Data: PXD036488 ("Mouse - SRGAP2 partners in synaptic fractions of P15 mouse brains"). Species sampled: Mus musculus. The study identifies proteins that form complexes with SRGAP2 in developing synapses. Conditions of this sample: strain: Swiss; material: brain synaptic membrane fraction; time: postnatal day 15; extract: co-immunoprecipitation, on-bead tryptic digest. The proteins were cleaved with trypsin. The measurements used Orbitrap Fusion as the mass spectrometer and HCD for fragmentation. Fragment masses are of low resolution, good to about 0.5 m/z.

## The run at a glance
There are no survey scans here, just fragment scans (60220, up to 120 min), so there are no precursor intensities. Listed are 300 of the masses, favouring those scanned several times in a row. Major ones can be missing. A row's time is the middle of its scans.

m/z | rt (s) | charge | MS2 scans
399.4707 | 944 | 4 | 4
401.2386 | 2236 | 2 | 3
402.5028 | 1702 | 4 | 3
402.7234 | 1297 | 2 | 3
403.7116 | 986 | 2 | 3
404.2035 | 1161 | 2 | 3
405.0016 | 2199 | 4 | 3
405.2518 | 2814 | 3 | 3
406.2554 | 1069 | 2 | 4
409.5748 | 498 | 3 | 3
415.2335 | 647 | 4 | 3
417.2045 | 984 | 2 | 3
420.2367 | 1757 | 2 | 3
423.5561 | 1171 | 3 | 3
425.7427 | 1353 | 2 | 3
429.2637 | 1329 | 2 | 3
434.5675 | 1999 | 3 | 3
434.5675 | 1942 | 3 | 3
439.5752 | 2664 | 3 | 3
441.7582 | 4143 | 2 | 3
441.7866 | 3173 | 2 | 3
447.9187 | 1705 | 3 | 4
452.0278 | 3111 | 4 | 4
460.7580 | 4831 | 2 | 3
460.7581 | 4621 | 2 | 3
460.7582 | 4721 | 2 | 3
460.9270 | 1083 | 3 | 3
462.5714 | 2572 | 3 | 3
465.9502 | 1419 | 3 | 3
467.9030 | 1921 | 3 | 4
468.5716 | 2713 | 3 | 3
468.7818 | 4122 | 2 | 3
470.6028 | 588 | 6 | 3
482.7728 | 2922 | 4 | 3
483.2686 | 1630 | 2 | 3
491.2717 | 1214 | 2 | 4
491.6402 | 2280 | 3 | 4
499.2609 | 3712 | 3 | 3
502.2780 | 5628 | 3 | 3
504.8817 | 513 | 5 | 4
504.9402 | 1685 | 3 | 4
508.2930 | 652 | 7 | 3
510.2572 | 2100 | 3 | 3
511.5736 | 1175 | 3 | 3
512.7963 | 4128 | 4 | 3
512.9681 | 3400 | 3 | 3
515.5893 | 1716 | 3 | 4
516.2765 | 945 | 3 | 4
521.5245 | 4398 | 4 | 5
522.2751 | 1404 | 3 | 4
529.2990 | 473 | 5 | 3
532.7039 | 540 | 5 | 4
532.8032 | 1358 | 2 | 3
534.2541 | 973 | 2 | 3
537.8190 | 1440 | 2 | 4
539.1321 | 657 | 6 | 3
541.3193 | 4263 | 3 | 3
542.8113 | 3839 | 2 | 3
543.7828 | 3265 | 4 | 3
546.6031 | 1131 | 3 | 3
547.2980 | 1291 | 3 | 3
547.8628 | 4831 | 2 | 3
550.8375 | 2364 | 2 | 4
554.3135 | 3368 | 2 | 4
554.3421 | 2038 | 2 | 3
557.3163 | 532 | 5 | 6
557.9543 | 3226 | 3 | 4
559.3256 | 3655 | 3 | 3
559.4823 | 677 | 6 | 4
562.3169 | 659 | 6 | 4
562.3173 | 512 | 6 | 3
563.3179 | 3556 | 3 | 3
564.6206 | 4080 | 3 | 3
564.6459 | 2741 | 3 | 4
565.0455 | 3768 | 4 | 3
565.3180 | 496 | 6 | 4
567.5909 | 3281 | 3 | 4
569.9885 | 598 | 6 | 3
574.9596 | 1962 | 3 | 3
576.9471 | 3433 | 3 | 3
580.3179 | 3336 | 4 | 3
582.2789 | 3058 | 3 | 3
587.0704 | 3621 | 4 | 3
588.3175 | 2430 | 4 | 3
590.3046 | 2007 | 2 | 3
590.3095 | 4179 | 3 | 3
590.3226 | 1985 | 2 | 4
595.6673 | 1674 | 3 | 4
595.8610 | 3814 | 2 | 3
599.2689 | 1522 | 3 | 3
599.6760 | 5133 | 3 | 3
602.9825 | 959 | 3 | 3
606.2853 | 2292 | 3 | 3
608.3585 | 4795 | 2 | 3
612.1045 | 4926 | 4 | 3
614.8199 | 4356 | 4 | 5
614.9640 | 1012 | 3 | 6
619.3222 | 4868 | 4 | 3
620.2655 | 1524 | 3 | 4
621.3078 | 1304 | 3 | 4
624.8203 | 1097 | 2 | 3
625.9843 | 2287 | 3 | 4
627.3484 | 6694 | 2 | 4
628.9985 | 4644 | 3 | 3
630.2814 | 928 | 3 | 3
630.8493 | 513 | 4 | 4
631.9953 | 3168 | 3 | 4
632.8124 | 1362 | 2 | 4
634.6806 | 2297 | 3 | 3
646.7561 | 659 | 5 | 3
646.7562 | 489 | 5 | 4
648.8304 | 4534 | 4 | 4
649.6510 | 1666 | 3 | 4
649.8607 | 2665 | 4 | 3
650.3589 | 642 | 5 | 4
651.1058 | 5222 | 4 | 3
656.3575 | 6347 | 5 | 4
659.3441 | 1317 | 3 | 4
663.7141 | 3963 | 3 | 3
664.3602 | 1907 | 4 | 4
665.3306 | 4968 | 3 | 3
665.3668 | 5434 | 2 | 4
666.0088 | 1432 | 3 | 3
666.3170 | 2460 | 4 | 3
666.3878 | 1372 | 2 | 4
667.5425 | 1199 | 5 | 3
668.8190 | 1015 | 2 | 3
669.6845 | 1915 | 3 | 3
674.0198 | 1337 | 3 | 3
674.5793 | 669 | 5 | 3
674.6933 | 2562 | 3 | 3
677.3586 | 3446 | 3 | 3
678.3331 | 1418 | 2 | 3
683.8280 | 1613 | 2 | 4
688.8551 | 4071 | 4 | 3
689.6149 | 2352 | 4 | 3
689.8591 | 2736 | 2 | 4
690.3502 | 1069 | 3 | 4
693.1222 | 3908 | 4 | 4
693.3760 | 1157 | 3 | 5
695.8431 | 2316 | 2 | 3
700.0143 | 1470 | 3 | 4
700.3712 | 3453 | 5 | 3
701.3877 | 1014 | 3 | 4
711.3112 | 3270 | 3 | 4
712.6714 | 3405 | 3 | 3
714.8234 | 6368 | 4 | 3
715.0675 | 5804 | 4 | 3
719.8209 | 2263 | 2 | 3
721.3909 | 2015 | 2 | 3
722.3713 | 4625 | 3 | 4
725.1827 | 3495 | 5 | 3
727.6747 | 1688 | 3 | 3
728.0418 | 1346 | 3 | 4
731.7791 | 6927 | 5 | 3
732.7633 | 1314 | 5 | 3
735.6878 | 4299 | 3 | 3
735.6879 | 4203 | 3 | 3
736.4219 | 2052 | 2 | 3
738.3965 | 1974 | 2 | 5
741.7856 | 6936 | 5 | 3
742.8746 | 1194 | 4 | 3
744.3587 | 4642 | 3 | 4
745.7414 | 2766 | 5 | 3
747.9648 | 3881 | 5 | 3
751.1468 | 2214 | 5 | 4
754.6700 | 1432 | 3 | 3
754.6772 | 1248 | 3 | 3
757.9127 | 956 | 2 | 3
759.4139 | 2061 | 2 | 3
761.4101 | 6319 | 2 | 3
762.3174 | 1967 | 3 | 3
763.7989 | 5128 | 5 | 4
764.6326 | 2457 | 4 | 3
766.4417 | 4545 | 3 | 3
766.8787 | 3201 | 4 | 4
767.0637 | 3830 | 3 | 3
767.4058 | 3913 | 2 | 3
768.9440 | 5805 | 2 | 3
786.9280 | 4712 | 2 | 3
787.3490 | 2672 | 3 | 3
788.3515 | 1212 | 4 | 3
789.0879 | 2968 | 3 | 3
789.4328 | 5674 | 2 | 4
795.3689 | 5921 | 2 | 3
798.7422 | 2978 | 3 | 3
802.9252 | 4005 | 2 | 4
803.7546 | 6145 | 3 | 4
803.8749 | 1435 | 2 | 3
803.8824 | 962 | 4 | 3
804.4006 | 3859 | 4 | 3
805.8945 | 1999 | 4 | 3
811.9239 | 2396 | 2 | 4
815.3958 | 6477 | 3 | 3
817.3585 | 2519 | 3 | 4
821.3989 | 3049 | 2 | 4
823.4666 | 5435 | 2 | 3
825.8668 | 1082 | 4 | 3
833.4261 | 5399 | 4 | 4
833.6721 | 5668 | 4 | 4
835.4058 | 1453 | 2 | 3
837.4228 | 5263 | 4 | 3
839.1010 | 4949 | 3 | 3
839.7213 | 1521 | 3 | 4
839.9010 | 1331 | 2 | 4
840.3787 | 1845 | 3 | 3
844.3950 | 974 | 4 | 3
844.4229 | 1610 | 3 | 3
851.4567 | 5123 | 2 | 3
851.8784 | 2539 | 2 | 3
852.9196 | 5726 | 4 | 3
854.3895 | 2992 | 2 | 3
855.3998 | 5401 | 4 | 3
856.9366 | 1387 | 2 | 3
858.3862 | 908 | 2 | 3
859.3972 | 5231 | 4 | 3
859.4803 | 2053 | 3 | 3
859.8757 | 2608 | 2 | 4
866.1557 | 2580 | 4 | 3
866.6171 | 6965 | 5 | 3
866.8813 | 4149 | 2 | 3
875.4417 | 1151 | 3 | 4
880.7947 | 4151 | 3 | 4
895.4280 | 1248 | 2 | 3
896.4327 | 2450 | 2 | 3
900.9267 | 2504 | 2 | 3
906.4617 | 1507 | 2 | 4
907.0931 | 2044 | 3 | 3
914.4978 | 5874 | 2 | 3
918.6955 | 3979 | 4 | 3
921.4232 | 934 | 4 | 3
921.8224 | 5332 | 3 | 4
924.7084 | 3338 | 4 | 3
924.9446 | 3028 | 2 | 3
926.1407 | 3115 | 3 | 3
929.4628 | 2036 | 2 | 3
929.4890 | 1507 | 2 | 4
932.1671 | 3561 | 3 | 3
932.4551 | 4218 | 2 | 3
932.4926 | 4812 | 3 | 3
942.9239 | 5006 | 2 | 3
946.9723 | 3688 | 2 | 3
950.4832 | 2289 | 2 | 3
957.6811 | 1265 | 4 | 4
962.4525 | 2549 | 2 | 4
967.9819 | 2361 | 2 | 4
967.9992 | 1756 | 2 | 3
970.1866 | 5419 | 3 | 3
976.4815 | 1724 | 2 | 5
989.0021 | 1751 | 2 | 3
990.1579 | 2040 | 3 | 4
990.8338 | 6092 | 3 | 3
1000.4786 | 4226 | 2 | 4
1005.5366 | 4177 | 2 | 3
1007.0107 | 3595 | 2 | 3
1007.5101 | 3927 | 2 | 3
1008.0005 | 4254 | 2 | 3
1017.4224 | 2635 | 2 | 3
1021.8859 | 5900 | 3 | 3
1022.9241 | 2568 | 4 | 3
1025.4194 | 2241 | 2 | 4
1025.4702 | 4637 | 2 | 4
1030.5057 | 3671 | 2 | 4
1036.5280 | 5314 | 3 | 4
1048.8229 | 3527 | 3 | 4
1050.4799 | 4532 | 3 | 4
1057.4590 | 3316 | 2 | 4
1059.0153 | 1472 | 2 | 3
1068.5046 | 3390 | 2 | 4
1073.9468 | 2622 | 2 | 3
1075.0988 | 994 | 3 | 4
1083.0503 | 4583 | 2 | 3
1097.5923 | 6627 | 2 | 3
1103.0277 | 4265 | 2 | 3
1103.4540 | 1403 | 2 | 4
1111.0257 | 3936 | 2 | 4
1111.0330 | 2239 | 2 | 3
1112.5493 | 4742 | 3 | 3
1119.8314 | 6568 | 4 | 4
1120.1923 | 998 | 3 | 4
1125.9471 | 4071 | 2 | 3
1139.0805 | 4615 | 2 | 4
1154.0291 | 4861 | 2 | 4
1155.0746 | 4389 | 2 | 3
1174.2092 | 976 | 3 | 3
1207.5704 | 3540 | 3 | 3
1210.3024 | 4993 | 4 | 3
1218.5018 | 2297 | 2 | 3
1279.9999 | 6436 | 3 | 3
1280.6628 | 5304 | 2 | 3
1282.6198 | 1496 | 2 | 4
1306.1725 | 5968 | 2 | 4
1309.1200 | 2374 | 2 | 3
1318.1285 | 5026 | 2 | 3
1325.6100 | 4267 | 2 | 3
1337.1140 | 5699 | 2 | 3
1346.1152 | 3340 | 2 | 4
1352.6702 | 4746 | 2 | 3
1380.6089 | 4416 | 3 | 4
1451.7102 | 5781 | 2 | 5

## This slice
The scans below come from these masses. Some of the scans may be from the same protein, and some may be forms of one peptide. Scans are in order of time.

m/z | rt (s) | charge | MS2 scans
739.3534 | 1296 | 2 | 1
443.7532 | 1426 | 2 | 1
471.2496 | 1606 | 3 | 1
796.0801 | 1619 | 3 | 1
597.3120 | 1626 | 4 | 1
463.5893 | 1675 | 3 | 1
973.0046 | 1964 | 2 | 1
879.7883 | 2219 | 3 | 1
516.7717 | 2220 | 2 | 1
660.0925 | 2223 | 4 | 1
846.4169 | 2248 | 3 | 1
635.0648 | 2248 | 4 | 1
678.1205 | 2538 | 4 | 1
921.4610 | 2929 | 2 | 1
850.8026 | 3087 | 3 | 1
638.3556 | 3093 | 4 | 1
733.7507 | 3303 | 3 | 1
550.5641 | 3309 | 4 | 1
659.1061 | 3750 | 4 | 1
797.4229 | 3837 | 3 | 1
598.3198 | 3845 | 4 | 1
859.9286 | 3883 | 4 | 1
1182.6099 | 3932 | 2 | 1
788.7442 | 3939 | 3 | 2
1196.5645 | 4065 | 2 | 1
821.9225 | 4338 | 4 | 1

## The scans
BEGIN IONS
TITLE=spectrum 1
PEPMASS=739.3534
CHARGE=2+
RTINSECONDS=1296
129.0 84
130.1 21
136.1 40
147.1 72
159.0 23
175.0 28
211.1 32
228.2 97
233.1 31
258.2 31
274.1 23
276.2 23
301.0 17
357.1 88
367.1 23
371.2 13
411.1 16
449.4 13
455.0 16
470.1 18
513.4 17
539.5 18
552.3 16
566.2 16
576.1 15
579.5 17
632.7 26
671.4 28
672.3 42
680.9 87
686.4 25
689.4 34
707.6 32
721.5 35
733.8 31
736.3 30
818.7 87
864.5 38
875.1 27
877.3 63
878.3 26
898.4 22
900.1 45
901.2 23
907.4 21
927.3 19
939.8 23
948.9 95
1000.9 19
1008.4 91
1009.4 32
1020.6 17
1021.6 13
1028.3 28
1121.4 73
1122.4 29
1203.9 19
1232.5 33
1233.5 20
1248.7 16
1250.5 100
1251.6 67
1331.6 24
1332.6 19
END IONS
Putative peptide: VQELMSTHEFEK, 99%
Ion assignments: 1250.5 -> y10; 228.2 -> b2; 1008.4 -> y8; 357.1 -> b3; 129.0 -> y1-H2O; 1121.4 -> y9; 147.1 -> y1; 1251.6 -> y10 iso1; 877.3 -> y7; 689.4 -> y5; 1009.4 -> y8 iso1; 1122.4 -> y9 iso1; 878.3 -> y7 iso1; 1331.6 -> b11; 276.2 -> y2; 898.4 -> a8; 1332.6 -> b11 iso1; 470.1 -> b4; 552.3 -> y4 or y9-H2O++

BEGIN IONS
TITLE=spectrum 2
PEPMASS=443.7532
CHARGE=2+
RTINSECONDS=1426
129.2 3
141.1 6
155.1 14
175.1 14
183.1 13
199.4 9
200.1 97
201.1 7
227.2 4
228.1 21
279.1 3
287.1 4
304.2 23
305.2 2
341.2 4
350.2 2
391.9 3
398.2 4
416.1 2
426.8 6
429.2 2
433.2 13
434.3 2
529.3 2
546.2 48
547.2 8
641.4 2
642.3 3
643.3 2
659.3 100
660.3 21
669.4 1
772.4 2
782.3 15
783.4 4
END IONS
Putative peptide: NIILEER, 98%
Ion assignments: 659.3 -> y5; 200.1 -> a2; 546.2 -> y4; 304.2 -> y2; 660.3 -> y5 iso1; 228.1 -> b2; 175.1 -> y1; 433.2 -> y3; 547.2 -> y4 iso1; 341.2 -> b3; 287.1 -> y2-NH3; 642.3 -> y5-NH3; 772.4 -> y6; 434.3 -> y3 iso1; 416.1 -> y3-NH3

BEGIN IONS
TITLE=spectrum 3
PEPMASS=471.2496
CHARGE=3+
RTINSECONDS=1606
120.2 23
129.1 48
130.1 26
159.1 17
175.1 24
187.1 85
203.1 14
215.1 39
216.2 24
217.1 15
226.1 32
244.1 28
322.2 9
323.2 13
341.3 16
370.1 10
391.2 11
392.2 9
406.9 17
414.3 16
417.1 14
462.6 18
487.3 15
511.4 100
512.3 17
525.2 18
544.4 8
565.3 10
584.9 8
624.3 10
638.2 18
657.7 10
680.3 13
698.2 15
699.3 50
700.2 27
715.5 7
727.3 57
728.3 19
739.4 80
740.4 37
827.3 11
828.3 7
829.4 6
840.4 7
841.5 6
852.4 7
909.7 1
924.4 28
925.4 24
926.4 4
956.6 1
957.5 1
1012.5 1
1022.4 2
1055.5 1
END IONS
Putative peptide: NEFPPKPDLQAR, 99%
Ion assignments: 511.4 -> y9++; 699.3 -> y6; 226.1 -> b2-H2O; 924.4 -> y8; 244.1 -> b2; 700.2 -> y6 iso1; 175.1 -> y1; 120.2 -> imm(F); 414.3 -> y7++; 341.3 -> y6-H2O++ or y9+++; 487.3 -> y4; 391.2 -> b3; 584.9 -> y10++

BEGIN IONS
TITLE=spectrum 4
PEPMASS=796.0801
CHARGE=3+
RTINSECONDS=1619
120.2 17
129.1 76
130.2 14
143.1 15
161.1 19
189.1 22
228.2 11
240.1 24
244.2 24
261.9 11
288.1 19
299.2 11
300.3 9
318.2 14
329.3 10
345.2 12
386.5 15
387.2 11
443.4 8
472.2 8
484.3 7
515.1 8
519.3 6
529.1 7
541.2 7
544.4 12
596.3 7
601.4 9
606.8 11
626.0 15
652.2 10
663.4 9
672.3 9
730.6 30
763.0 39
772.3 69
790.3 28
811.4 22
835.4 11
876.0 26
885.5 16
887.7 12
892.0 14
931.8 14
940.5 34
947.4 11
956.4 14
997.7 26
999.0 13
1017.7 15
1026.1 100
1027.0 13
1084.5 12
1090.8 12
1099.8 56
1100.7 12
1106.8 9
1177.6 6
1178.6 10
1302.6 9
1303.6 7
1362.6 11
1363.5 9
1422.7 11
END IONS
Putative peptide: STFGNEEQAPLKQALPSKDTPK, 99%
Ion assignments: 1026.1 -> y19++; 129.1 -> y1-H2O; 772.3 -> y7; 1099.8 -> y20++; 940.5 -> y17++; 790.3 -> precursor-H2O+++; 876.0 -> y16++; 997.7 -> y18++; 244.2 -> y2; 811.4 -> y15++; 189.1 -> b2; 161.1 -> a2; 885.5 -> y8; 956.4 -> y9; 318.2 -> b3-H2O; 1084.5 -> y10; 345.2 -> y3; 606.8 -> y11++; 1422.7 -> y13; 947.4 -> b9-NH3; 652.2 -> b12++; 663.4 -> y12++; 1302.6 -> b12; 443.4 -> y8++; 1303.6 -> b12 iso1

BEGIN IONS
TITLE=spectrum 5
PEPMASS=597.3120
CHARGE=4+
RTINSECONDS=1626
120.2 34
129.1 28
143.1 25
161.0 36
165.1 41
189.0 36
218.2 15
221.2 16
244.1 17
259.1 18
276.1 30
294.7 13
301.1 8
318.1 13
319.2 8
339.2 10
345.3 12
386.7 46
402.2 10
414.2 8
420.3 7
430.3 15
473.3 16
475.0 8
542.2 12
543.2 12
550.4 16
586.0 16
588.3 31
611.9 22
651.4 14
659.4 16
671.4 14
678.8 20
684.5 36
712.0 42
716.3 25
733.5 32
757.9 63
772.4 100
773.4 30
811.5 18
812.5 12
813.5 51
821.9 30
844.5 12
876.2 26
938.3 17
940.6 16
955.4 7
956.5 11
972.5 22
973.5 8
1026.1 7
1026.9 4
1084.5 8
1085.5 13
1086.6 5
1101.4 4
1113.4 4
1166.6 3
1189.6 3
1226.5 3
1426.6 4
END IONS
The same neutral mass as scan 4, at another charge and at about the same time. Recurring here: that scan's y3, y7, y9, y10, y15++, y16++, y17++ and y19++.
Putative peptide: STFGNEEQAPLKQALPSKDTPK, 99%
Ion assignments: 772.4 -> y7; 386.7 -> y7++; 712.0 -> y13++; 684.5 -> y19+++; 161.0 -> a2; 189.0 -> b2; 120.2 -> imm(F); 733.5 -> y20+++; 588.3 -> y5; 773.4 -> y7 iso1; 129.1 -> y1-H2O; 876.2 -> y16++; 716.3 -> b13++; 811.5 -> y15++; 244.1 -> y2; 940.6 -> y17++; 294.7 -> y5++; 318.1 -> b3-H2O; 345.3 -> y3; 956.5 -> y9; 475.0 -> y13+++; 1084.5 -> y10; 1026.1 -> y19++

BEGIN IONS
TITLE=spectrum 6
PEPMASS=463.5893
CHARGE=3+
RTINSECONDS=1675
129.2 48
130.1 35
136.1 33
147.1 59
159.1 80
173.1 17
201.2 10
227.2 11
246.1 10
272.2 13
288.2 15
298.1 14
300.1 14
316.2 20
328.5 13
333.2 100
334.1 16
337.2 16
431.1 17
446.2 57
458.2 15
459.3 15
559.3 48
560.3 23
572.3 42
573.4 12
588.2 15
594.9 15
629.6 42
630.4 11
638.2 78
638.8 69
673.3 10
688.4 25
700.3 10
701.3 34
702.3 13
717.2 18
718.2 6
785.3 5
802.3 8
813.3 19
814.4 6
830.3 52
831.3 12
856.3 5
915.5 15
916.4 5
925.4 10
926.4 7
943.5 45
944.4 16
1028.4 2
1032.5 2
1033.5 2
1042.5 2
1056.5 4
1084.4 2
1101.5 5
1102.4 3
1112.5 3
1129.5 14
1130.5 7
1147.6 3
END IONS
Putative peptide: LSRTNEELLWK, 99%
Ion assignments: 333.2 -> y2; 159.1 -> imm(W); 638.2 -> y10++; 147.1 -> y1; 446.2 -> y3; 830.3 -> b7; 559.3 -> y4; 943.5 -> b8; 572.3 -> b5; 701.3 -> b6; 688.4 -> y5; 560.3 -> y4 iso1; 316.2 -> y2-NH3; 173.1 -> a2; 944.4 -> b8 iso1; 458.2 -> b4; 594.9 -> y9++; 702.3 -> b6 iso1; 573.4 -> b5 iso1; 831.3 -> b7 iso1; 201.2 -> b2; 1056.5 -> b9; 1032.5 -> y8

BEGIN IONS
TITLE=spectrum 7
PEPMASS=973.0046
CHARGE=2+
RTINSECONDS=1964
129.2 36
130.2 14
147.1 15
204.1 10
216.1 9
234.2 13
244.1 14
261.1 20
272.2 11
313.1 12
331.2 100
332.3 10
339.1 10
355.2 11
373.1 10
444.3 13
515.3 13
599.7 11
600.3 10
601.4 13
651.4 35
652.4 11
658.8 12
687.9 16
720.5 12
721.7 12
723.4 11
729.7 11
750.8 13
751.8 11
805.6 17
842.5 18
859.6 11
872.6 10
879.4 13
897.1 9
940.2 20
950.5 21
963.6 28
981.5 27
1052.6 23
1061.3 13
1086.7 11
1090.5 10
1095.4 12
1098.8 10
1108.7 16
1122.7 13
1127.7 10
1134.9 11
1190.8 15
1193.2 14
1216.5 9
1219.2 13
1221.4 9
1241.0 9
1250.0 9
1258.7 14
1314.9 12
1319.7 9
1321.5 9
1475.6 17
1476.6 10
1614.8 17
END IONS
Against scan 4, this peptide measures about 441.22 Da lighter. Moved by the same mass, divided by the ion's charge: scan 4's y7 to 331.2 (y3 here), y8 to 444.3 (y4 here), y9 to 515.3 (y5 here), y13 to 981.5 (y9 here), y19++ to 805.6 (y15++ here).
Putative peptide: STFGNEEQAPLKQALPSK, 99%
Ion assignments: 331.2 -> y3; 129.2 -> y1-H2O; 981.5 -> y9; 1052.6 -> y10; 1614.8 -> b15; 805.6 -> y15++; 147.1 -> y1; 515.3 -> y5; 444.3 -> y4; 234.2 -> y2; 1061.3 -> b10; 313.1 -> y3-H2O; 216.1 -> y2-H2O

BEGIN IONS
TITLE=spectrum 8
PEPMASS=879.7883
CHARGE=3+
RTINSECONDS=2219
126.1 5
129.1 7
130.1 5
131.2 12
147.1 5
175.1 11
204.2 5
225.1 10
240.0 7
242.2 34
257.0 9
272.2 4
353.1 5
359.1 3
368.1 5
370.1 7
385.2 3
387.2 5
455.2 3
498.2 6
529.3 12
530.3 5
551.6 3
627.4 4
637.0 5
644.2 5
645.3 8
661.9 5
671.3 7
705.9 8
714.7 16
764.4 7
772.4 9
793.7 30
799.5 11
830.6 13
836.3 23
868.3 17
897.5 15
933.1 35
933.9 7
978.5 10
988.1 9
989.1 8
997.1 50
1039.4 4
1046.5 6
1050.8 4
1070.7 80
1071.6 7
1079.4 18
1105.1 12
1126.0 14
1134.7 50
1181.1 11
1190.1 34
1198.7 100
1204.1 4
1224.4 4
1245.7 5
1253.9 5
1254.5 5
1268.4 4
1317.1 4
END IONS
Putative peptide: LQQQFQAESARLQAEHQDQLLR, 90%
Ion assignments: 1198.7 -> y20++; 1070.7 -> y18++; 997.1 -> y17++; 1134.7 -> y19++; 933.1 -> y16++; 242.2 -> b2; 836.3 -> y21-H2O+++; 897.5 -> y15++; 1126.0 -> y19-NH3++ or y19-H2O++; 529.3 -> y4; 175.1 -> y1; 799.5 -> y20+++; 225.1 -> b2-NH3; 772.4 -> y6; 988.1 -> y17-H2O++; 645.3 -> b5; 370.1 -> b3; 498.2 -> b4; 353.1 -> b3-NH3; 530.3 -> y4 iso1; 455.2 -> y7++

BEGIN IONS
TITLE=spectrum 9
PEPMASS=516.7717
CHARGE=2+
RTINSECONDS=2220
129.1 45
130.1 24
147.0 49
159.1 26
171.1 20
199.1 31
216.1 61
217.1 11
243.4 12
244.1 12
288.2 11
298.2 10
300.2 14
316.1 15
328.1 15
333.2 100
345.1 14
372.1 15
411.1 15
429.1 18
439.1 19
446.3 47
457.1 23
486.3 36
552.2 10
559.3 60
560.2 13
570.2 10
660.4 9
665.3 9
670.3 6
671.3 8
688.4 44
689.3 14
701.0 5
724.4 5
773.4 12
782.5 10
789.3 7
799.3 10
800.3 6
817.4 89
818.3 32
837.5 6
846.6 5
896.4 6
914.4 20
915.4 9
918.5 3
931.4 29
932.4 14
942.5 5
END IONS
Against scan 6, the neutral mass is about 356.22 Da lighter. Shared peaks include that scan's y1, y2, y3, y4 and y5. Shifted by that mass: scan 6's b5 to 216.1 (b2 here), b6 to 345.1 (b3 here).
Putative peptide: TNEELLWK, 99%
Ion assignments: 333.2 -> y2; 817.4 -> y6; 216.1 -> b2; 559.3 -> y4; 147.0 -> y1; 446.3 -> y3; 129.1 -> y1-H2O; 688.4 -> y5; 818.3 -> y6 iso1; 199.1 -> b2-NH3; 931.4 -> y7; 159.1 -> imm(W); 457.1 -> b4-NH3; 914.4 -> y7-NH3; 328.1 -> b3-NH3; 316.1 -> y2-NH3; 345.1 -> b3; 689.3 -> y5 iso1; 932.4 -> y7 iso1; 560.2 -> y4 iso1; 570.2 -> b5-NH3; 915.4 -> y7-NH3 iso1; 671.3 -> y5-NH3; 670.3 -> y5-H2O

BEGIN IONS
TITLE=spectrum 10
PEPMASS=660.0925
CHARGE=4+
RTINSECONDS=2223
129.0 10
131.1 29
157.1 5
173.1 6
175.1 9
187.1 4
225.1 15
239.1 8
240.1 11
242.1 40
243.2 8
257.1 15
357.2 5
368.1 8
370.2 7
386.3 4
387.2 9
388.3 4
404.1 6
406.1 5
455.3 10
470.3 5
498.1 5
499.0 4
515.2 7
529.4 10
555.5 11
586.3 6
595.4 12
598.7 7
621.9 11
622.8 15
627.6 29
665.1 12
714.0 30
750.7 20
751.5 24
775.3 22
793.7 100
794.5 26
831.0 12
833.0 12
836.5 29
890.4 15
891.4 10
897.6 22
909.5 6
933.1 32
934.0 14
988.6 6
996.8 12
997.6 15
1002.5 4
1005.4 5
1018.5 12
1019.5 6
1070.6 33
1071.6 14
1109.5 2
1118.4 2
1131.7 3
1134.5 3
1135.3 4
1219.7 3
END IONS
Same neutral mass as scan 8, in a different charge state and at about the same time. Shared peaks include scan 8's b4, y1, y4, y7++, y15++, y16++, y18++ and y19++.
Putative peptide: LQQQFQAESARLQAEHQDQLLR, 99%
Ion assignments: 242.1 -> b2; 1070.6 -> y18++; 933.1 -> y16++; 714.0 -> y18+++; 897.6 -> y15++; 622.8 -> b16+++ or y16+++; 225.1 -> b2-NH3; 833.0 -> y14++; 665.1 -> y17+++; 555.5 -> y9++; 529.4 -> y4; 455.3 -> y7++; 175.1 -> y1; 387.2 -> b6++ or y6++; 370.2 -> b3; 909.5 -> y7; 157.1 -> y1-H2O; 498.1 -> b4; 470.3 -> a4; 1219.7 -> y10-H2O; 1134.5 -> y19++; 1131.7 -> b10; 1109.5 -> y9

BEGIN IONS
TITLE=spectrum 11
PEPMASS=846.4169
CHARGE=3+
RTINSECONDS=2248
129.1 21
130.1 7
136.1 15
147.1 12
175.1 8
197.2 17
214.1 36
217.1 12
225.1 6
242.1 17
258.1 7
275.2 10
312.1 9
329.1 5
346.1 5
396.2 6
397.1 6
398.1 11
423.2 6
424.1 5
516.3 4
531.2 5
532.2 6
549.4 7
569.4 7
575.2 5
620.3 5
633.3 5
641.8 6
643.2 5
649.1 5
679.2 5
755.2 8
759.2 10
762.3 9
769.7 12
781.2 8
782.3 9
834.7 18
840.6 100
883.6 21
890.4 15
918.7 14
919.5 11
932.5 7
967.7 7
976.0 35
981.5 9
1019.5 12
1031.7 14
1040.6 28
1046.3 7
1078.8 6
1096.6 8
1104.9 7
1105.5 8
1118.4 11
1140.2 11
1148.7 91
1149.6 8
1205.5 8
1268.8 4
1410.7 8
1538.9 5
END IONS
Putative peptide: QLSEENANLQEYVEKETQEKK, 99%
Ion assignments: 840.6 -> precursor-H2O+++; 1148.7 -> y19++; 214.1 -> a2; 976.0 -> y16++; 1040.6 -> y17++; 883.6 -> y14++; 129.1 -> y1-H2O or y2-H2O++; 242.1 -> b2; 890.4 -> y7; 136.1 -> imm(Y); 1031.7 -> y17-H2O++; 918.7 -> y15++; 1019.5 -> y8; 769.7 -> y12++; 147.1 -> y1; 275.2 -> y2; 312.1 -> b3-NH3; 762.3 -> y6; 981.5 -> b9-H2O; 1205.5 -> y20++; 1410.7 -> y11; 1104.9 -> y18++; 569.4 -> b5-H2O; 225.1 -> b2-NH3; 641.8 -> y10++; 532.2 -> y4; 329.1 -> b3; 633.3 -> y5

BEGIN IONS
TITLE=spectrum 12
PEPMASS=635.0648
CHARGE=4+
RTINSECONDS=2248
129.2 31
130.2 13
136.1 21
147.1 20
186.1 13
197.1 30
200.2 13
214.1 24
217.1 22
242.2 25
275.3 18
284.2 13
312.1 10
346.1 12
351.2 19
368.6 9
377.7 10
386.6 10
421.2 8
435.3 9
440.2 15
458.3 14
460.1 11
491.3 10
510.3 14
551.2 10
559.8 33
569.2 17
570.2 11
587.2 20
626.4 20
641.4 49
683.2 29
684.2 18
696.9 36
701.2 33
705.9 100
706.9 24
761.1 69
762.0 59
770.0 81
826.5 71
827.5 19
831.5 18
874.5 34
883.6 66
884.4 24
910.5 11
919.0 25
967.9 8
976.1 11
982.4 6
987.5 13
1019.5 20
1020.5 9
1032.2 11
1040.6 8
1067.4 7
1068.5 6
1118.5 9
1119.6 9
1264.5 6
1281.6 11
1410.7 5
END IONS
Same neutral mass as scan 11, in a different charge state and at about the same time. The peaks in common include scan 11's y8, y10++, y11, y12++, y14++, y15++, y16++ and y17++.
Putative peptide: QLSEENANLQEYVEKETQEKK, 99%
Ion assignments: 705.9 -> y11++; 770.0 -> y12++; 826.5 -> y13++; 883.6 -> y14++; 641.4 -> y10++; 696.9 -> y11-H2O++; 874.5 -> y14-H2O++; 559.8 -> y9++; 701.2 -> b6; 683.2 -> b6-H2O; 919.0 -> y15++; 242.2 -> b2; 214.1 -> a2; 136.1 -> imm(Y); 587.2 -> b5; 147.1 -> y1; 1019.5 -> y8; 351.2 -> b6++; 275.3 -> y2; 569.2 -> b5-H2O; 440.2 -> b4-H2O; 510.3 -> y8++; 458.3 -> b4; 976.1 -> y16++; 1281.6 -> y10; 312.1 -> b3-NH3; 1118.5 -> y9; 1020.5 -> y8 iso1; 967.9 -> y16-NH3++; 1040.6 -> y17++; 1067.4 -> b18++; 1264.5 -> y10-NH3; 982.4 -> b9-NH3; 1410.7 -> y11

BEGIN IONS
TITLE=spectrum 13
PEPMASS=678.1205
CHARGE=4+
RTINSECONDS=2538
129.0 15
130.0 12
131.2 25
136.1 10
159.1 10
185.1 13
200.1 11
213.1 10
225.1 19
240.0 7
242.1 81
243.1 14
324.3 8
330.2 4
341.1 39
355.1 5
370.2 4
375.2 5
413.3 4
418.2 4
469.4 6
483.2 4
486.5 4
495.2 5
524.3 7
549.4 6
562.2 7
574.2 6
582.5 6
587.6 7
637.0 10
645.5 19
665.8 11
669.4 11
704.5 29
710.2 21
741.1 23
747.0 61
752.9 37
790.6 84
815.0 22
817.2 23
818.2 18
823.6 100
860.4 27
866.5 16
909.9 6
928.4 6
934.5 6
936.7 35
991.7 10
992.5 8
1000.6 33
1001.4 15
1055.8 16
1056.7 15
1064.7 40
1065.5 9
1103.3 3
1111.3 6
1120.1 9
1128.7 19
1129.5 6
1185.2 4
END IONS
Putative peptide: IQVLQQQNEDLKARIDQNTVVTR, 99%
Ion assignments: 823.6 -> y21+++; 790.6 -> y20+++; 242.1 -> b2; 1064.7 -> y18++; 341.1 -> b3; 752.9 -> y19+++; 936.7 -> y16++; 1000.6 -> y17++; 817.2 -> y7; 815.0 -> y14++; 710.2 -> b6 or y18+++; 1128.7 -> y19++; 637.0 -> y11++; 934.5 -> b8-H2O; 375.2 -> y3; 1185.2 -> y20++

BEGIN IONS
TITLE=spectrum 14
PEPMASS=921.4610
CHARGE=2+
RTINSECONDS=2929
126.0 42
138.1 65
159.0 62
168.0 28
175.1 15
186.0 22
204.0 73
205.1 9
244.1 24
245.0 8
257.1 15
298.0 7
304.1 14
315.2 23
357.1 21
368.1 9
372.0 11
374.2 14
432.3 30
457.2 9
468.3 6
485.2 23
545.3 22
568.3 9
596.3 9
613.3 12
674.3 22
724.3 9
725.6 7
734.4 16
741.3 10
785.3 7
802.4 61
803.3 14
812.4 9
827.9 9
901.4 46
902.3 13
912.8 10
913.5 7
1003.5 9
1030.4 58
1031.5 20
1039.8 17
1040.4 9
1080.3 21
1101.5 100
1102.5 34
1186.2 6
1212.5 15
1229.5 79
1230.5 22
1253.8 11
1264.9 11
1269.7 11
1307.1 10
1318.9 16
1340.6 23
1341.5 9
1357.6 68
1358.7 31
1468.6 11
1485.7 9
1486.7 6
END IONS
Putative peptide: LGWQQQAEVQELQER, 99%
Ion assignments: 1101.5 -> y9; 1229.5 -> y10; 1357.6 -> y11; 159.0 -> imm(W); 802.4 -> y6; 1030.4 -> y8; 901.4 -> y7; 1102.5 -> y9 iso1; 1358.7 -> y11 iso1; 432.3 -> y3; 1340.6 -> y11-NH3; 485.2 -> b4; 545.3 -> y4; 1230.5 -> y10 iso1; 674.3 -> y5; 357.1 -> b3; 1031.5 -> y8 iso1; 734.4 -> y12-H2O++; 1212.5 -> y10-NH3; 175.1 -> y1; 803.3 -> y6 iso1; 304.1 -> y2; 902.3 -> y7 iso1; 613.3 -> b5; 1468.6 -> y12-NH3; 741.3 -> b6; 1341.5 -> y11-NH3 iso1; 1040.4 -> b9; 1485.7 -> y12; 812.4 -> b7; 596.3 -> b5-NH3; 724.3 -> b6-NH3; 457.2 -> a4; 785.3 -> y6-NH3; 468.3 -> b4-NH3; 1486.7 -> y12 iso1

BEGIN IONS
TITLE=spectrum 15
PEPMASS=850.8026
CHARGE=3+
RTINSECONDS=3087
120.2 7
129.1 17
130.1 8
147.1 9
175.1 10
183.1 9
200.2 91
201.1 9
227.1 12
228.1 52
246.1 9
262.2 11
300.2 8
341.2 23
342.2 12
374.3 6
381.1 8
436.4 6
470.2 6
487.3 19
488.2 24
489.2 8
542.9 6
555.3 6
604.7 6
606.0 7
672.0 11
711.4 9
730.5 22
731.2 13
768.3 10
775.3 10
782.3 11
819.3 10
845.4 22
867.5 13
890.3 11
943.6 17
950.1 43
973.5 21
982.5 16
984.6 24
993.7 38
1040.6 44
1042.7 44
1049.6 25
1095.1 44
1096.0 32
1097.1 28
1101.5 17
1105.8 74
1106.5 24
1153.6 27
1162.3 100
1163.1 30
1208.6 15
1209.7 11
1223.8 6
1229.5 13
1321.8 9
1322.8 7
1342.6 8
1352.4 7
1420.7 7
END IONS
Against scan 2, the neutral mass is about 1663.89 Da heavier. Recurring here: scan 2's b2, b3 and y1.
Putative peptide: NIILEERIQVLQQQNEDLKAR, 99%
Ion assignments: 1162.3 -> y19++; 200.2 -> a2; 1105.8 -> y18++; 228.1 -> b2; 984.6 -> y16++; 341.2 -> b3; 845.4 -> y7; 973.5 -> y8; 487.3 -> y4; 1101.5 -> y9; 1208.6 -> b10; 1229.5 -> y10; 672.0 -> y11++; 1209.7 -> b10 iso1; 175.1 -> y1; 775.3 -> y19+++; 1321.8 -> b11; 246.1 -> y2; 1342.6 -> y11; 1322.8 -> b11 iso1; 374.3 -> y3; 604.7 -> b10++; 470.2 -> y4-NH3

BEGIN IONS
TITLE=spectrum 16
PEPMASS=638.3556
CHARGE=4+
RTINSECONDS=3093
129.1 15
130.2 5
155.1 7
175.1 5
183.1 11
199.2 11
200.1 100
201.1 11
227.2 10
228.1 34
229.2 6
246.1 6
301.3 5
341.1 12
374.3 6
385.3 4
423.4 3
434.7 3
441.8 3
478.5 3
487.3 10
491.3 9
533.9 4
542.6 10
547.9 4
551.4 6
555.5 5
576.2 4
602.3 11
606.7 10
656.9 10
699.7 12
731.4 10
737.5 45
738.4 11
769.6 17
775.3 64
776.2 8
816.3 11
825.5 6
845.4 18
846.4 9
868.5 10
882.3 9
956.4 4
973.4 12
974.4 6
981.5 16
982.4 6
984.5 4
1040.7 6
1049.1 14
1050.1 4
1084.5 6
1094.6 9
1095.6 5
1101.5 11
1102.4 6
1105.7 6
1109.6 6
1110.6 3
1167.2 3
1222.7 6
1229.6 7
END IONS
Same neutral mass as scan 15, at another charge and at about the same time. Shared peaks include that scan's y4, y7, y8, y9, y10, y16++, y18++ and y19+++.
Putative peptide: NIILEERIQVLQQQNEDLKAR, 99%
Ion assignments: 200.1 -> a2; 775.3 -> y19+++; 737.5 -> y18+++; 228.1 -> b2; 845.4 -> y7; 981.5 -> b8; 1049.1 -> y17++; 699.7 -> y17+++; 973.4 -> y8; 341.1 -> b3; 602.3 -> y5; 1101.5 -> y9; 656.9 -> y16+++; 731.4 -> y6; 487.3 -> y4; 868.5 -> b7; 491.3 -> b8++; 846.4 -> y7 iso1; 1229.6 -> y10; 982.4 -> b8 iso1; 1109.6 -> b9; 1084.5 -> y9-NH3; 551.4 -> y9++; 1102.4 -> y9 iso1; 246.1 -> y2; 974.4 -> y8 iso1; 374.3 -> y3; 1105.7 -> y18++; 175.1 -> y1; 984.5 -> y16++; 956.4 -> y8-NH3; 1110.6 -> b9 iso1; 423.4 -> y7++; 434.7 -> b7++

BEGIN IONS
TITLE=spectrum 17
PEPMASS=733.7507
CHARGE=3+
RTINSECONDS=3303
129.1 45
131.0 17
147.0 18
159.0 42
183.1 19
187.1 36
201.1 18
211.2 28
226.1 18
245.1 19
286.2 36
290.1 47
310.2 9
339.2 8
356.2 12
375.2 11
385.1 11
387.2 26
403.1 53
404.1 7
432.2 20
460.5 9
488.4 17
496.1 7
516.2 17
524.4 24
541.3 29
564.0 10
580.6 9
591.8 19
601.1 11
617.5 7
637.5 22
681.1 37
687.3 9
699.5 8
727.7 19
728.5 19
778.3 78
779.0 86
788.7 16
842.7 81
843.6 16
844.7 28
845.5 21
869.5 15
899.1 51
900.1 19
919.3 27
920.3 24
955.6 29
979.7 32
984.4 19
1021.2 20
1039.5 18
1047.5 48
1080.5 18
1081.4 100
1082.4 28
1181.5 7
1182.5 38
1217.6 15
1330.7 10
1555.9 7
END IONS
Putative peptide: SAMLLKPQLGLGAMSRLPSTK, 99%
Ion assignments: 842.7 -> y16++; 778.3 -> y15++; 403.1 -> b4; 899.1 -> y17++; 1047.5 -> y10; 290.1 -> b3; 129.1 -> y1-H2O; 159.0 -> b2; 681.1 -> y19+++; 955.6 -> y18++; 919.3 -> y8; 524.4 -> y10++; 637.5 -> y18+++; 432.2 -> y4; 1021.2 -> y19++; 727.7 -> precursor-H2O+++; 1039.5 -> b10; 147.0 -> y1; 516.2 -> b5; 131.0 -> a2; 1217.6 -> y12; 869.5 -> b8; 375.2 -> a4; 385.1 -> b4-H2O; 1330.7 -> y13; 580.6 -> y11++; 404.1 -> b4 iso1; 496.1 -> y9++; 1555.9 -> y15

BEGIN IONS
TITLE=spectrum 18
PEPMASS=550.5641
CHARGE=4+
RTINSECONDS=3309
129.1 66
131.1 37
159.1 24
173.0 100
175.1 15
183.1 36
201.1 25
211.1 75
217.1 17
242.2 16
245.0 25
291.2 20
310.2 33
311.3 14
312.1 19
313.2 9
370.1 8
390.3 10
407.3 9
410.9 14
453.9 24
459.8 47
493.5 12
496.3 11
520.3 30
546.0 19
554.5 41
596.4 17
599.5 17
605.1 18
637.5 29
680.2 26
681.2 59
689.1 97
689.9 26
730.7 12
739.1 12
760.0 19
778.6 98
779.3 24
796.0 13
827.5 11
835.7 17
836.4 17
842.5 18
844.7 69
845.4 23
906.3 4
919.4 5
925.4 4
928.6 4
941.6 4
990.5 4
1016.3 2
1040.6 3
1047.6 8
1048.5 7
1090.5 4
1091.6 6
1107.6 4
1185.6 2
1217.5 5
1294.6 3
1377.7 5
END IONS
Same neutral mass as scan 17, in a different charge state and at about the same time. Recurring here: scan 17's b2, y8, y10, y12, y15++, y16++, y18+++ and y19+++.
Putative peptide: SAMLLKPQLGLGAMSRLPSTK, 99%
Ion assignments: 778.6 -> y15++; 129.1 -> y1-H2O; 681.2 -> y19+++; 131.1 -> a2; 520.3 -> b10++; 637.5 -> y18+++; 159.1 -> b2; 842.5 -> y16++; 596.4 -> b12-H2O++; 1047.6 -> y10; 1217.5 -> y12; 919.4 -> y8; 990.5 -> y9

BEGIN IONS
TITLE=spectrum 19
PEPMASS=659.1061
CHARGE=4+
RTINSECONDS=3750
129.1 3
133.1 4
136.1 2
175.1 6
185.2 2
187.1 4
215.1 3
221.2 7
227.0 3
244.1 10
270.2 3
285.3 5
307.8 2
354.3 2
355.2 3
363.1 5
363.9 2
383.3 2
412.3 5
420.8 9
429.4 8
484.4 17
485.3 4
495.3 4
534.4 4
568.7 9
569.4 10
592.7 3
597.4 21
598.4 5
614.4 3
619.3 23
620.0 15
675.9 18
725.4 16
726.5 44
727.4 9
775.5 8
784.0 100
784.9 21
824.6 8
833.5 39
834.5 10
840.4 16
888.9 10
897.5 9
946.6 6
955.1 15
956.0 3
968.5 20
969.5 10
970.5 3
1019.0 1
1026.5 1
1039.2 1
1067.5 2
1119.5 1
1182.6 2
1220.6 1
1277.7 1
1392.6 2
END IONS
Putative peptide: LRLTLQDQVDTLTFQSQSLRDR, 99%
Ion assignments: 784.0 -> y13++; 726.5 -> y12++; 833.5 -> y14++; 619.3 -> y10++; 597.4 -> b5; 968.5 -> b8; 675.9 -> y11++; 725.4 -> b6; 840.4 -> b7; 955.1 -> y16++; 569.4 -> a5; 969.5 -> b8 iso1; 888.9 -> y15-NH3++ or y15-H2O++; 897.5 -> y15++; 568.7 -> y9++; 420.8 -> b7++; 824.6 -> y14-H2O++; 175.1 -> y1; 598.4 -> b5 iso1; 495.3 -> y8++; 534.4 -> b9++; 270.2 -> b2; 355.2 -> a3; 383.3 -> b3; 1067.5 -> b9; 1182.6 -> b10

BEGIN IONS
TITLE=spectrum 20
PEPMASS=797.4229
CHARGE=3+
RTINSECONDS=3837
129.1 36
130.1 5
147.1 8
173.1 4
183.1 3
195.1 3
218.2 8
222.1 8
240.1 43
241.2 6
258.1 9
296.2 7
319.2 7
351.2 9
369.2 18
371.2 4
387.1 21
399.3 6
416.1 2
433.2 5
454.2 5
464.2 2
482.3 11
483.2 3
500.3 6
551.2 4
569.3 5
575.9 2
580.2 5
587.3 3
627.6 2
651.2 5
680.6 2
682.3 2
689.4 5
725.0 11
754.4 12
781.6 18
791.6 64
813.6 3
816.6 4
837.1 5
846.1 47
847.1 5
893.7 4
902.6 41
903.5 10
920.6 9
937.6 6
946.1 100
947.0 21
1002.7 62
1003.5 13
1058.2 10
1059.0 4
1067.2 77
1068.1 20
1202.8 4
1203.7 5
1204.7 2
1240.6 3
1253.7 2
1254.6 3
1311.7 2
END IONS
Putative peptide: EKELSIELANIRDEVAFNTAK, 99%
Ion assignments: 946.1 -> y17++; 1067.2 -> y19++; 791.6 -> precursor-H2O+++; 1002.7 -> y18++; 846.1 -> y15++; 240.1 -> b2-H2O; 902.6 -> y16++; 129.1 -> y1-H2O; 387.1 -> b3; 369.2 -> b3-H2O; 781.6 -> y14++; 754.4 -> y20+++; 482.3 -> b4-H2O; 725.0 -> y13++; 1058.2 -> y19-H2O++; 258.1 -> b2; 351.2 -> b6++; 218.2 -> y2; 147.1 -> y1; 319.2 -> y3; 500.3 -> b4; 569.3 -> b5-H2O; 651.2 -> y6; 580.2 -> y5; 433.2 -> y4; 689.4 -> y12++; 587.3 -> b5; 1240.6 -> b11; 575.9 -> y10++; 682.3 -> b6-H2O

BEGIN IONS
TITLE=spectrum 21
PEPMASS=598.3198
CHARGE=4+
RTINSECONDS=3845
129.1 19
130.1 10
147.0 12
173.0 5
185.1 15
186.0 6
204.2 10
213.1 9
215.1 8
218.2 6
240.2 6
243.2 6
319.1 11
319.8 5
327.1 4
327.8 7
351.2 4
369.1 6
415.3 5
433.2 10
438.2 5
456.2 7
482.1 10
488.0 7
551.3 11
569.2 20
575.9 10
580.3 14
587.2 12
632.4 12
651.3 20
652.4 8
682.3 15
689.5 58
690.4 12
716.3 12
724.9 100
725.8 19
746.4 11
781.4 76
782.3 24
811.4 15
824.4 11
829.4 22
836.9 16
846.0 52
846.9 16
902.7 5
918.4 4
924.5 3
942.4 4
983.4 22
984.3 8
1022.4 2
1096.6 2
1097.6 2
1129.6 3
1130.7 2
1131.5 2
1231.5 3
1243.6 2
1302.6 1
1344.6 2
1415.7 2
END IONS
The same neutral mass as scan 20, at another charge and at about the same time. Shared peaks include scan 20's y5, y6, y10++, y12++, y13++, y14++, y15++ and y16++.
Putative peptide: EKELSIELANIRDEVAFNTAK, 99%
Ion assignments: 724.9 -> y13++; 781.4 -> y14++; 689.5 -> y12++; 846.0 -> y15++; 829.4 -> b7; 569.2 -> b5-H2O; 651.3 -> y6; 129.1 -> y1-H2O; 836.9 -> y15-H2O++; 811.4 -> b7-H2O; 682.3 -> b6-H2O; 580.3 -> y5; 632.4 -> y11++; 587.2 -> b5; 716.3 -> y13-NH3++ or y13-H2O++; 147.0 -> y1; 319.1 -> y3; 575.9 -> y10++; 433.2 -> y4; 482.1 -> b4-H2O; 652.4 -> y6 iso1; 218.2 -> y2; 240.2 -> b2-H2O; 369.1 -> b3-H2O; 902.7 -> y16++; 351.2 -> b6++; 942.4 -> b8; 924.5 -> b8-H2O

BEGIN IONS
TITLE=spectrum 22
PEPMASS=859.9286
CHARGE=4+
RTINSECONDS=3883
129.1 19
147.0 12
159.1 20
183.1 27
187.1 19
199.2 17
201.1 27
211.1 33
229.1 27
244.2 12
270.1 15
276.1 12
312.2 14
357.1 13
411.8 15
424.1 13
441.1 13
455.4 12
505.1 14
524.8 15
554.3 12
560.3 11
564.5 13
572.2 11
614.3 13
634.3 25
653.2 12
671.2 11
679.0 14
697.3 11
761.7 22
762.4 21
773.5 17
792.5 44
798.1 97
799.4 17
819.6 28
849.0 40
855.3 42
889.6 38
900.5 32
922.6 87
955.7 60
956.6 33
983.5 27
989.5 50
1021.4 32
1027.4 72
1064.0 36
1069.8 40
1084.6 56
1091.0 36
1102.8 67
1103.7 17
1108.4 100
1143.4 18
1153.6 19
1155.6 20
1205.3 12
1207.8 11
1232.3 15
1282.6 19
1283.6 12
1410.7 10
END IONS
Putative peptide: IDQNTVVTRQLSEENANLQEYVEKETQEK with an M+1 precursor, 98%
Ion assignments: 1108.4 -> y28+++; 922.6 -> y23+++; 1027.4 -> y26+++ or b9; 955.7 -> y24+++; 1084.6 -> y18++; 989.5 -> y25+++; 1069.8 -> y27+++; 889.6 -> y22+++; 211.1 -> b2-H2O; 819.6 -> y13++; 229.1 -> b2; 201.1 -> a2; 634.3 -> y5; 762.4 -> y6; 1155.6 -> b10; 1282.6 -> y10; 129.1 -> y1-H2O; 1153.6 -> y9; 505.1 -> y4; 357.1 -> b3; 554.3 -> b5-H2O; 147.0 -> y1; 653.2 -> b6-H2O; 276.1 -> y2; 1205.3 -> y20++; 1283.6 -> y10 iso1; 572.2 -> b5; 671.2 -> b6; 1410.7 -> y11

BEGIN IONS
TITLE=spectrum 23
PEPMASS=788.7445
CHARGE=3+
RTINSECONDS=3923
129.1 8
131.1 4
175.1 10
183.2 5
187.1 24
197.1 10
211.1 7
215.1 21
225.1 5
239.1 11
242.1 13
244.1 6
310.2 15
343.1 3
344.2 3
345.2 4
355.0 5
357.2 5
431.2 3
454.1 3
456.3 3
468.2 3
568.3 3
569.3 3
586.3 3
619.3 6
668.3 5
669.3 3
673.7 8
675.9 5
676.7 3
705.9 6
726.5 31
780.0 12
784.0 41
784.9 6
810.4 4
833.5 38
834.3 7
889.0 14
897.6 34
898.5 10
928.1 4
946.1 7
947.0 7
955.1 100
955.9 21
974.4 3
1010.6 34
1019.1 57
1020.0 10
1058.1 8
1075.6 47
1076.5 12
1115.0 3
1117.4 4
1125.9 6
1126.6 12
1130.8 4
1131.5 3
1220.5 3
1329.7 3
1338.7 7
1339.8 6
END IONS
Compared with scan 19, this peptide measures about 269.18 Da lighter. Shared peaks include that scan's y1, y10++, y11++, y12++, y13++, y14++, y15++ and y16++. Shifted by that mass: that scan's b6 to 456.3 (b4 here).
Putative peptide: LTLQDQVDTLTFQSQSLRDR, 99%
Ion assignments: 955.1 -> y16++; 1019.1 -> y17++; 1075.6 -> y18++; 784.0 -> y13++; 833.5 -> y14++; 897.6 -> y15++; 726.5 -> y12++; 187.1 -> a2; 215.1 -> b2; 310.2 -> b3-H2O; 197.1 -> b2-H2O; 175.1 -> y1; 673.7 -> y17-H2O+++; 619.3 -> y10++; 675.9 -> y11++; 431.2 -> y7++; 456.3 -> b4

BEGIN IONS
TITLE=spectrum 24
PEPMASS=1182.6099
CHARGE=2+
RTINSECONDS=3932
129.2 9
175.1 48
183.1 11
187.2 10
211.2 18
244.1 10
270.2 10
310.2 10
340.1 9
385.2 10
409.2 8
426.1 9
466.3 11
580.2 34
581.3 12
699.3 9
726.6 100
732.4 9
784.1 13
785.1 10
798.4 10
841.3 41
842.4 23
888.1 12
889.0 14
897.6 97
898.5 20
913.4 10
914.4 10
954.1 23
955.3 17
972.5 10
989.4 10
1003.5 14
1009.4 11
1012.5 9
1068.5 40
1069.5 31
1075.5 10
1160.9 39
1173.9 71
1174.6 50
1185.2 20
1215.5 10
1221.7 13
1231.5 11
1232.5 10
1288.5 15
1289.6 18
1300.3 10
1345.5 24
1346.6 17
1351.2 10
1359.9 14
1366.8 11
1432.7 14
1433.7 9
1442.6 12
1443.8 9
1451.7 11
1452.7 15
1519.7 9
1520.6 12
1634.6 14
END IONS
Same neutral mass as scan 23, in a different charge state and at about the same time. Recurring here: that scan's y1, y12++, y13++, y15++ and y18++.
Putative peptide: LTLQDQVDTLTFQSQSLRDR, 90%
Ion assignments: 726.6 -> y12++; 897.6 -> y15++; 1173.9 -> precursor-H2O++; 1174.6 -> precursor-NH3++; 175.1 -> y1; 784.1 -> y13++; 1451.7 -> y12; 972.5 -> y8-NH3; 187.2 -> a2; 989.4 -> y8; 798.4 -> b7; 310.2 -> b3-H2O; 913.4 -> b8; 1075.5 -> y18++; 699.3 -> b6

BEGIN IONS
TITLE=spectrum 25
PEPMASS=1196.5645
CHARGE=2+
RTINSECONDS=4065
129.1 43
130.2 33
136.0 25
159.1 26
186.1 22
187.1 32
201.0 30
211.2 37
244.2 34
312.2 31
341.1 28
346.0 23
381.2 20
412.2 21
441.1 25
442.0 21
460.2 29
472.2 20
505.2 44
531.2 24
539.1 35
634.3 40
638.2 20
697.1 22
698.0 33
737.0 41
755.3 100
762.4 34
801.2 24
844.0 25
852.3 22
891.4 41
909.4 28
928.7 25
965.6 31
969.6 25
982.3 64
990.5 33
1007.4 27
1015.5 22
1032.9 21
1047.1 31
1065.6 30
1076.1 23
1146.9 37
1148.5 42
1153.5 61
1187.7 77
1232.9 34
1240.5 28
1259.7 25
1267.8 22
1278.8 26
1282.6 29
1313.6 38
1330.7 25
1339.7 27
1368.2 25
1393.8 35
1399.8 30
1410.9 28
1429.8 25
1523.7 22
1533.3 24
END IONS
Putative peptide: [Gln->pyro-Glu]-QLSEENANLQEYVEKETQEK, 99%
Ion assignments: 755.3 -> b7; 1187.7 -> precursor-H2O++; 982.3 -> b9; 1153.5 -> y9; 505.2 -> y4; 129.1 -> y1-H2O; 891.4 -> y7; 634.3 -> y5; 762.4 -> y6; 990.5 -> y8; 312.2 -> b3; 1282.6 -> y10; 136.0 -> imm(Y); 441.1 -> b4; 852.3 -> b8-NH3; 1523.7 -> y12

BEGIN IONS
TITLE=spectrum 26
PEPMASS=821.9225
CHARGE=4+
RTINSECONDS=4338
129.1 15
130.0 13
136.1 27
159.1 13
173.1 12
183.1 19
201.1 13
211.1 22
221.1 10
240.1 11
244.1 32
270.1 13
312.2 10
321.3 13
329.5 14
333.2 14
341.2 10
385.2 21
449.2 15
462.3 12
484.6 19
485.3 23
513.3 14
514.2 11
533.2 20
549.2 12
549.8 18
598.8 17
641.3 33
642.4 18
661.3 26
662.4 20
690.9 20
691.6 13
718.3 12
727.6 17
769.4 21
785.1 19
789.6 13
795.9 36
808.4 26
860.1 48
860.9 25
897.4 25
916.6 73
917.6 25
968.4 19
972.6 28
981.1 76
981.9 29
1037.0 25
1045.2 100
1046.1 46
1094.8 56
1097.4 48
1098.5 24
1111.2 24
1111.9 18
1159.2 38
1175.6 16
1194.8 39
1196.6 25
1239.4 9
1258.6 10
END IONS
Putative peptide: RLGWQQQAEVQELQERLQQQFQAESAR, 99%
Ion assignments: 1045.2 -> y17++; 981.1 -> y16++; 916.6 -> y15++; 1094.8 -> y18++; 860.1 -> y14++; 1097.4 -> b9; 1194.8 -> y20++; 1159.2 -> y19++; 795.9 -> y13++; 641.3 -> b5; 808.4 -> y7; 661.3 -> y6; 897.4 -> b7; 1196.6 -> b10; 1111.2 -> b18++; 1098.5 -> b9 iso1; 769.4 -> b6; 385.2 -> b6++; 533.2 -> y5; 968.4 -> b8; 642.4 -> b5 iso1; 598.8 -> b10++; 727.6 -> b12++; 1175.6 -> y10-NH3 or b19++; 449.2 -> b7++; 129.1 -> a1; 513.3 -> b4; 333.2 -> y3; 321.3 -> b5++; 159.1 -> imm(W); 270.1 -> b2; 462.3 -> y4; 549.2 -> b9++; 1258.6 -> y21++; 1239.4 -> b20++

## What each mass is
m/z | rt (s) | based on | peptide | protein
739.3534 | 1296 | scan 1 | VQELMSTHEFEK | Mtus2
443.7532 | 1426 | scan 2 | NIILEER | Mtus2 (or a close relative)
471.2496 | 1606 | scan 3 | NEFPPKPDLQAR | Mtus2
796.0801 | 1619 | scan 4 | STFGNEEQAPLKQALPSKDTPK | Mtus2
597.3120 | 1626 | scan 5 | STFGNEEQAPLKQALPSKDTPK | Mtus2
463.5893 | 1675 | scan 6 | LSRTNEELLWK | Mtus2
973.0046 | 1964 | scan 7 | STFGNEEQAPLKQALPSK | Mtus2
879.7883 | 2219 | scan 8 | LQQQFQAESARLQAEHQDQLLR | Mtus2
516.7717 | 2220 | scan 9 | TNEELLWK | Mtus2
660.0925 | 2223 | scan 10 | LQQQFQAESARLQAEHQDQLLR | Mtus2
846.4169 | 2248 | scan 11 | QLSEENANLQEYVEKETQEKK | Mtus2
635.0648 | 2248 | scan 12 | QLSEENANLQEYVEKETQEKK | Mtus2
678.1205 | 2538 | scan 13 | IQVLQQQNEDLKARIDQNTVVTR | Mtus2
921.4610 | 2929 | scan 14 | LGWQQQAEVQELQER | Mtus2
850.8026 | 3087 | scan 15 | NIILEERIQVLQQQNEDLKAR | Mtus2
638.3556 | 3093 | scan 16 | NIILEERIQVLQQQNEDLKAR | Mtus2
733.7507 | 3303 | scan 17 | SAMLLKPQLGLGAMSRLPSTK | Mtus2
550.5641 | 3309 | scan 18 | SAMLLKPQLGLGAMSRLPSTK | Mtus2
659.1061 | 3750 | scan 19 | LRLTLQDQVDTLTFQSQSLRDR | Mtus2
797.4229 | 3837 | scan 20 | EKELSIELANIRDEVAFNTAK | Mtus2
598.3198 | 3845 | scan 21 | EKELSIELANIRDEVAFNTAK | Mtus2
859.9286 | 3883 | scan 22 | IDQNTVVTRQLSEENANLQEYVEKETQEK with an M+1 precursor | Mtus2
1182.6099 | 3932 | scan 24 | LTLQDQVDTLTFQSQSLRDR | Mtus2
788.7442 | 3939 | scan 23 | LTLQDQVDTLTFQSQSLRDR | Mtus2
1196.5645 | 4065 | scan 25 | [Gln->pyro-Glu]-QLSEENANLQEYVEKETQEK | Mtus2
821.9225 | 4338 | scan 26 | RLGWQQQAEVQELQERLQQQFQAESAR | Mtus2

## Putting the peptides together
- Scans 1, 2, 3, 4, 5, 6, 7, 8, 9, 10, 11, 12, 13, 14, 15, 16, 17, 18, 19, 20, 21, 22, 23, 24, 25 and 26: 19 peptides of Microtubule-associated tumor suppressor candidate 2 homolog (Mtus2, Q3UHD3). These scans cover residues 747-767, 867-888, 964-975, 1031-1051, 1072-1109, 1151-1162, 1172-1193, 1254-1304 and 1306-1316 of its 1353 residues. 1 of the peptides could also come from a close relative.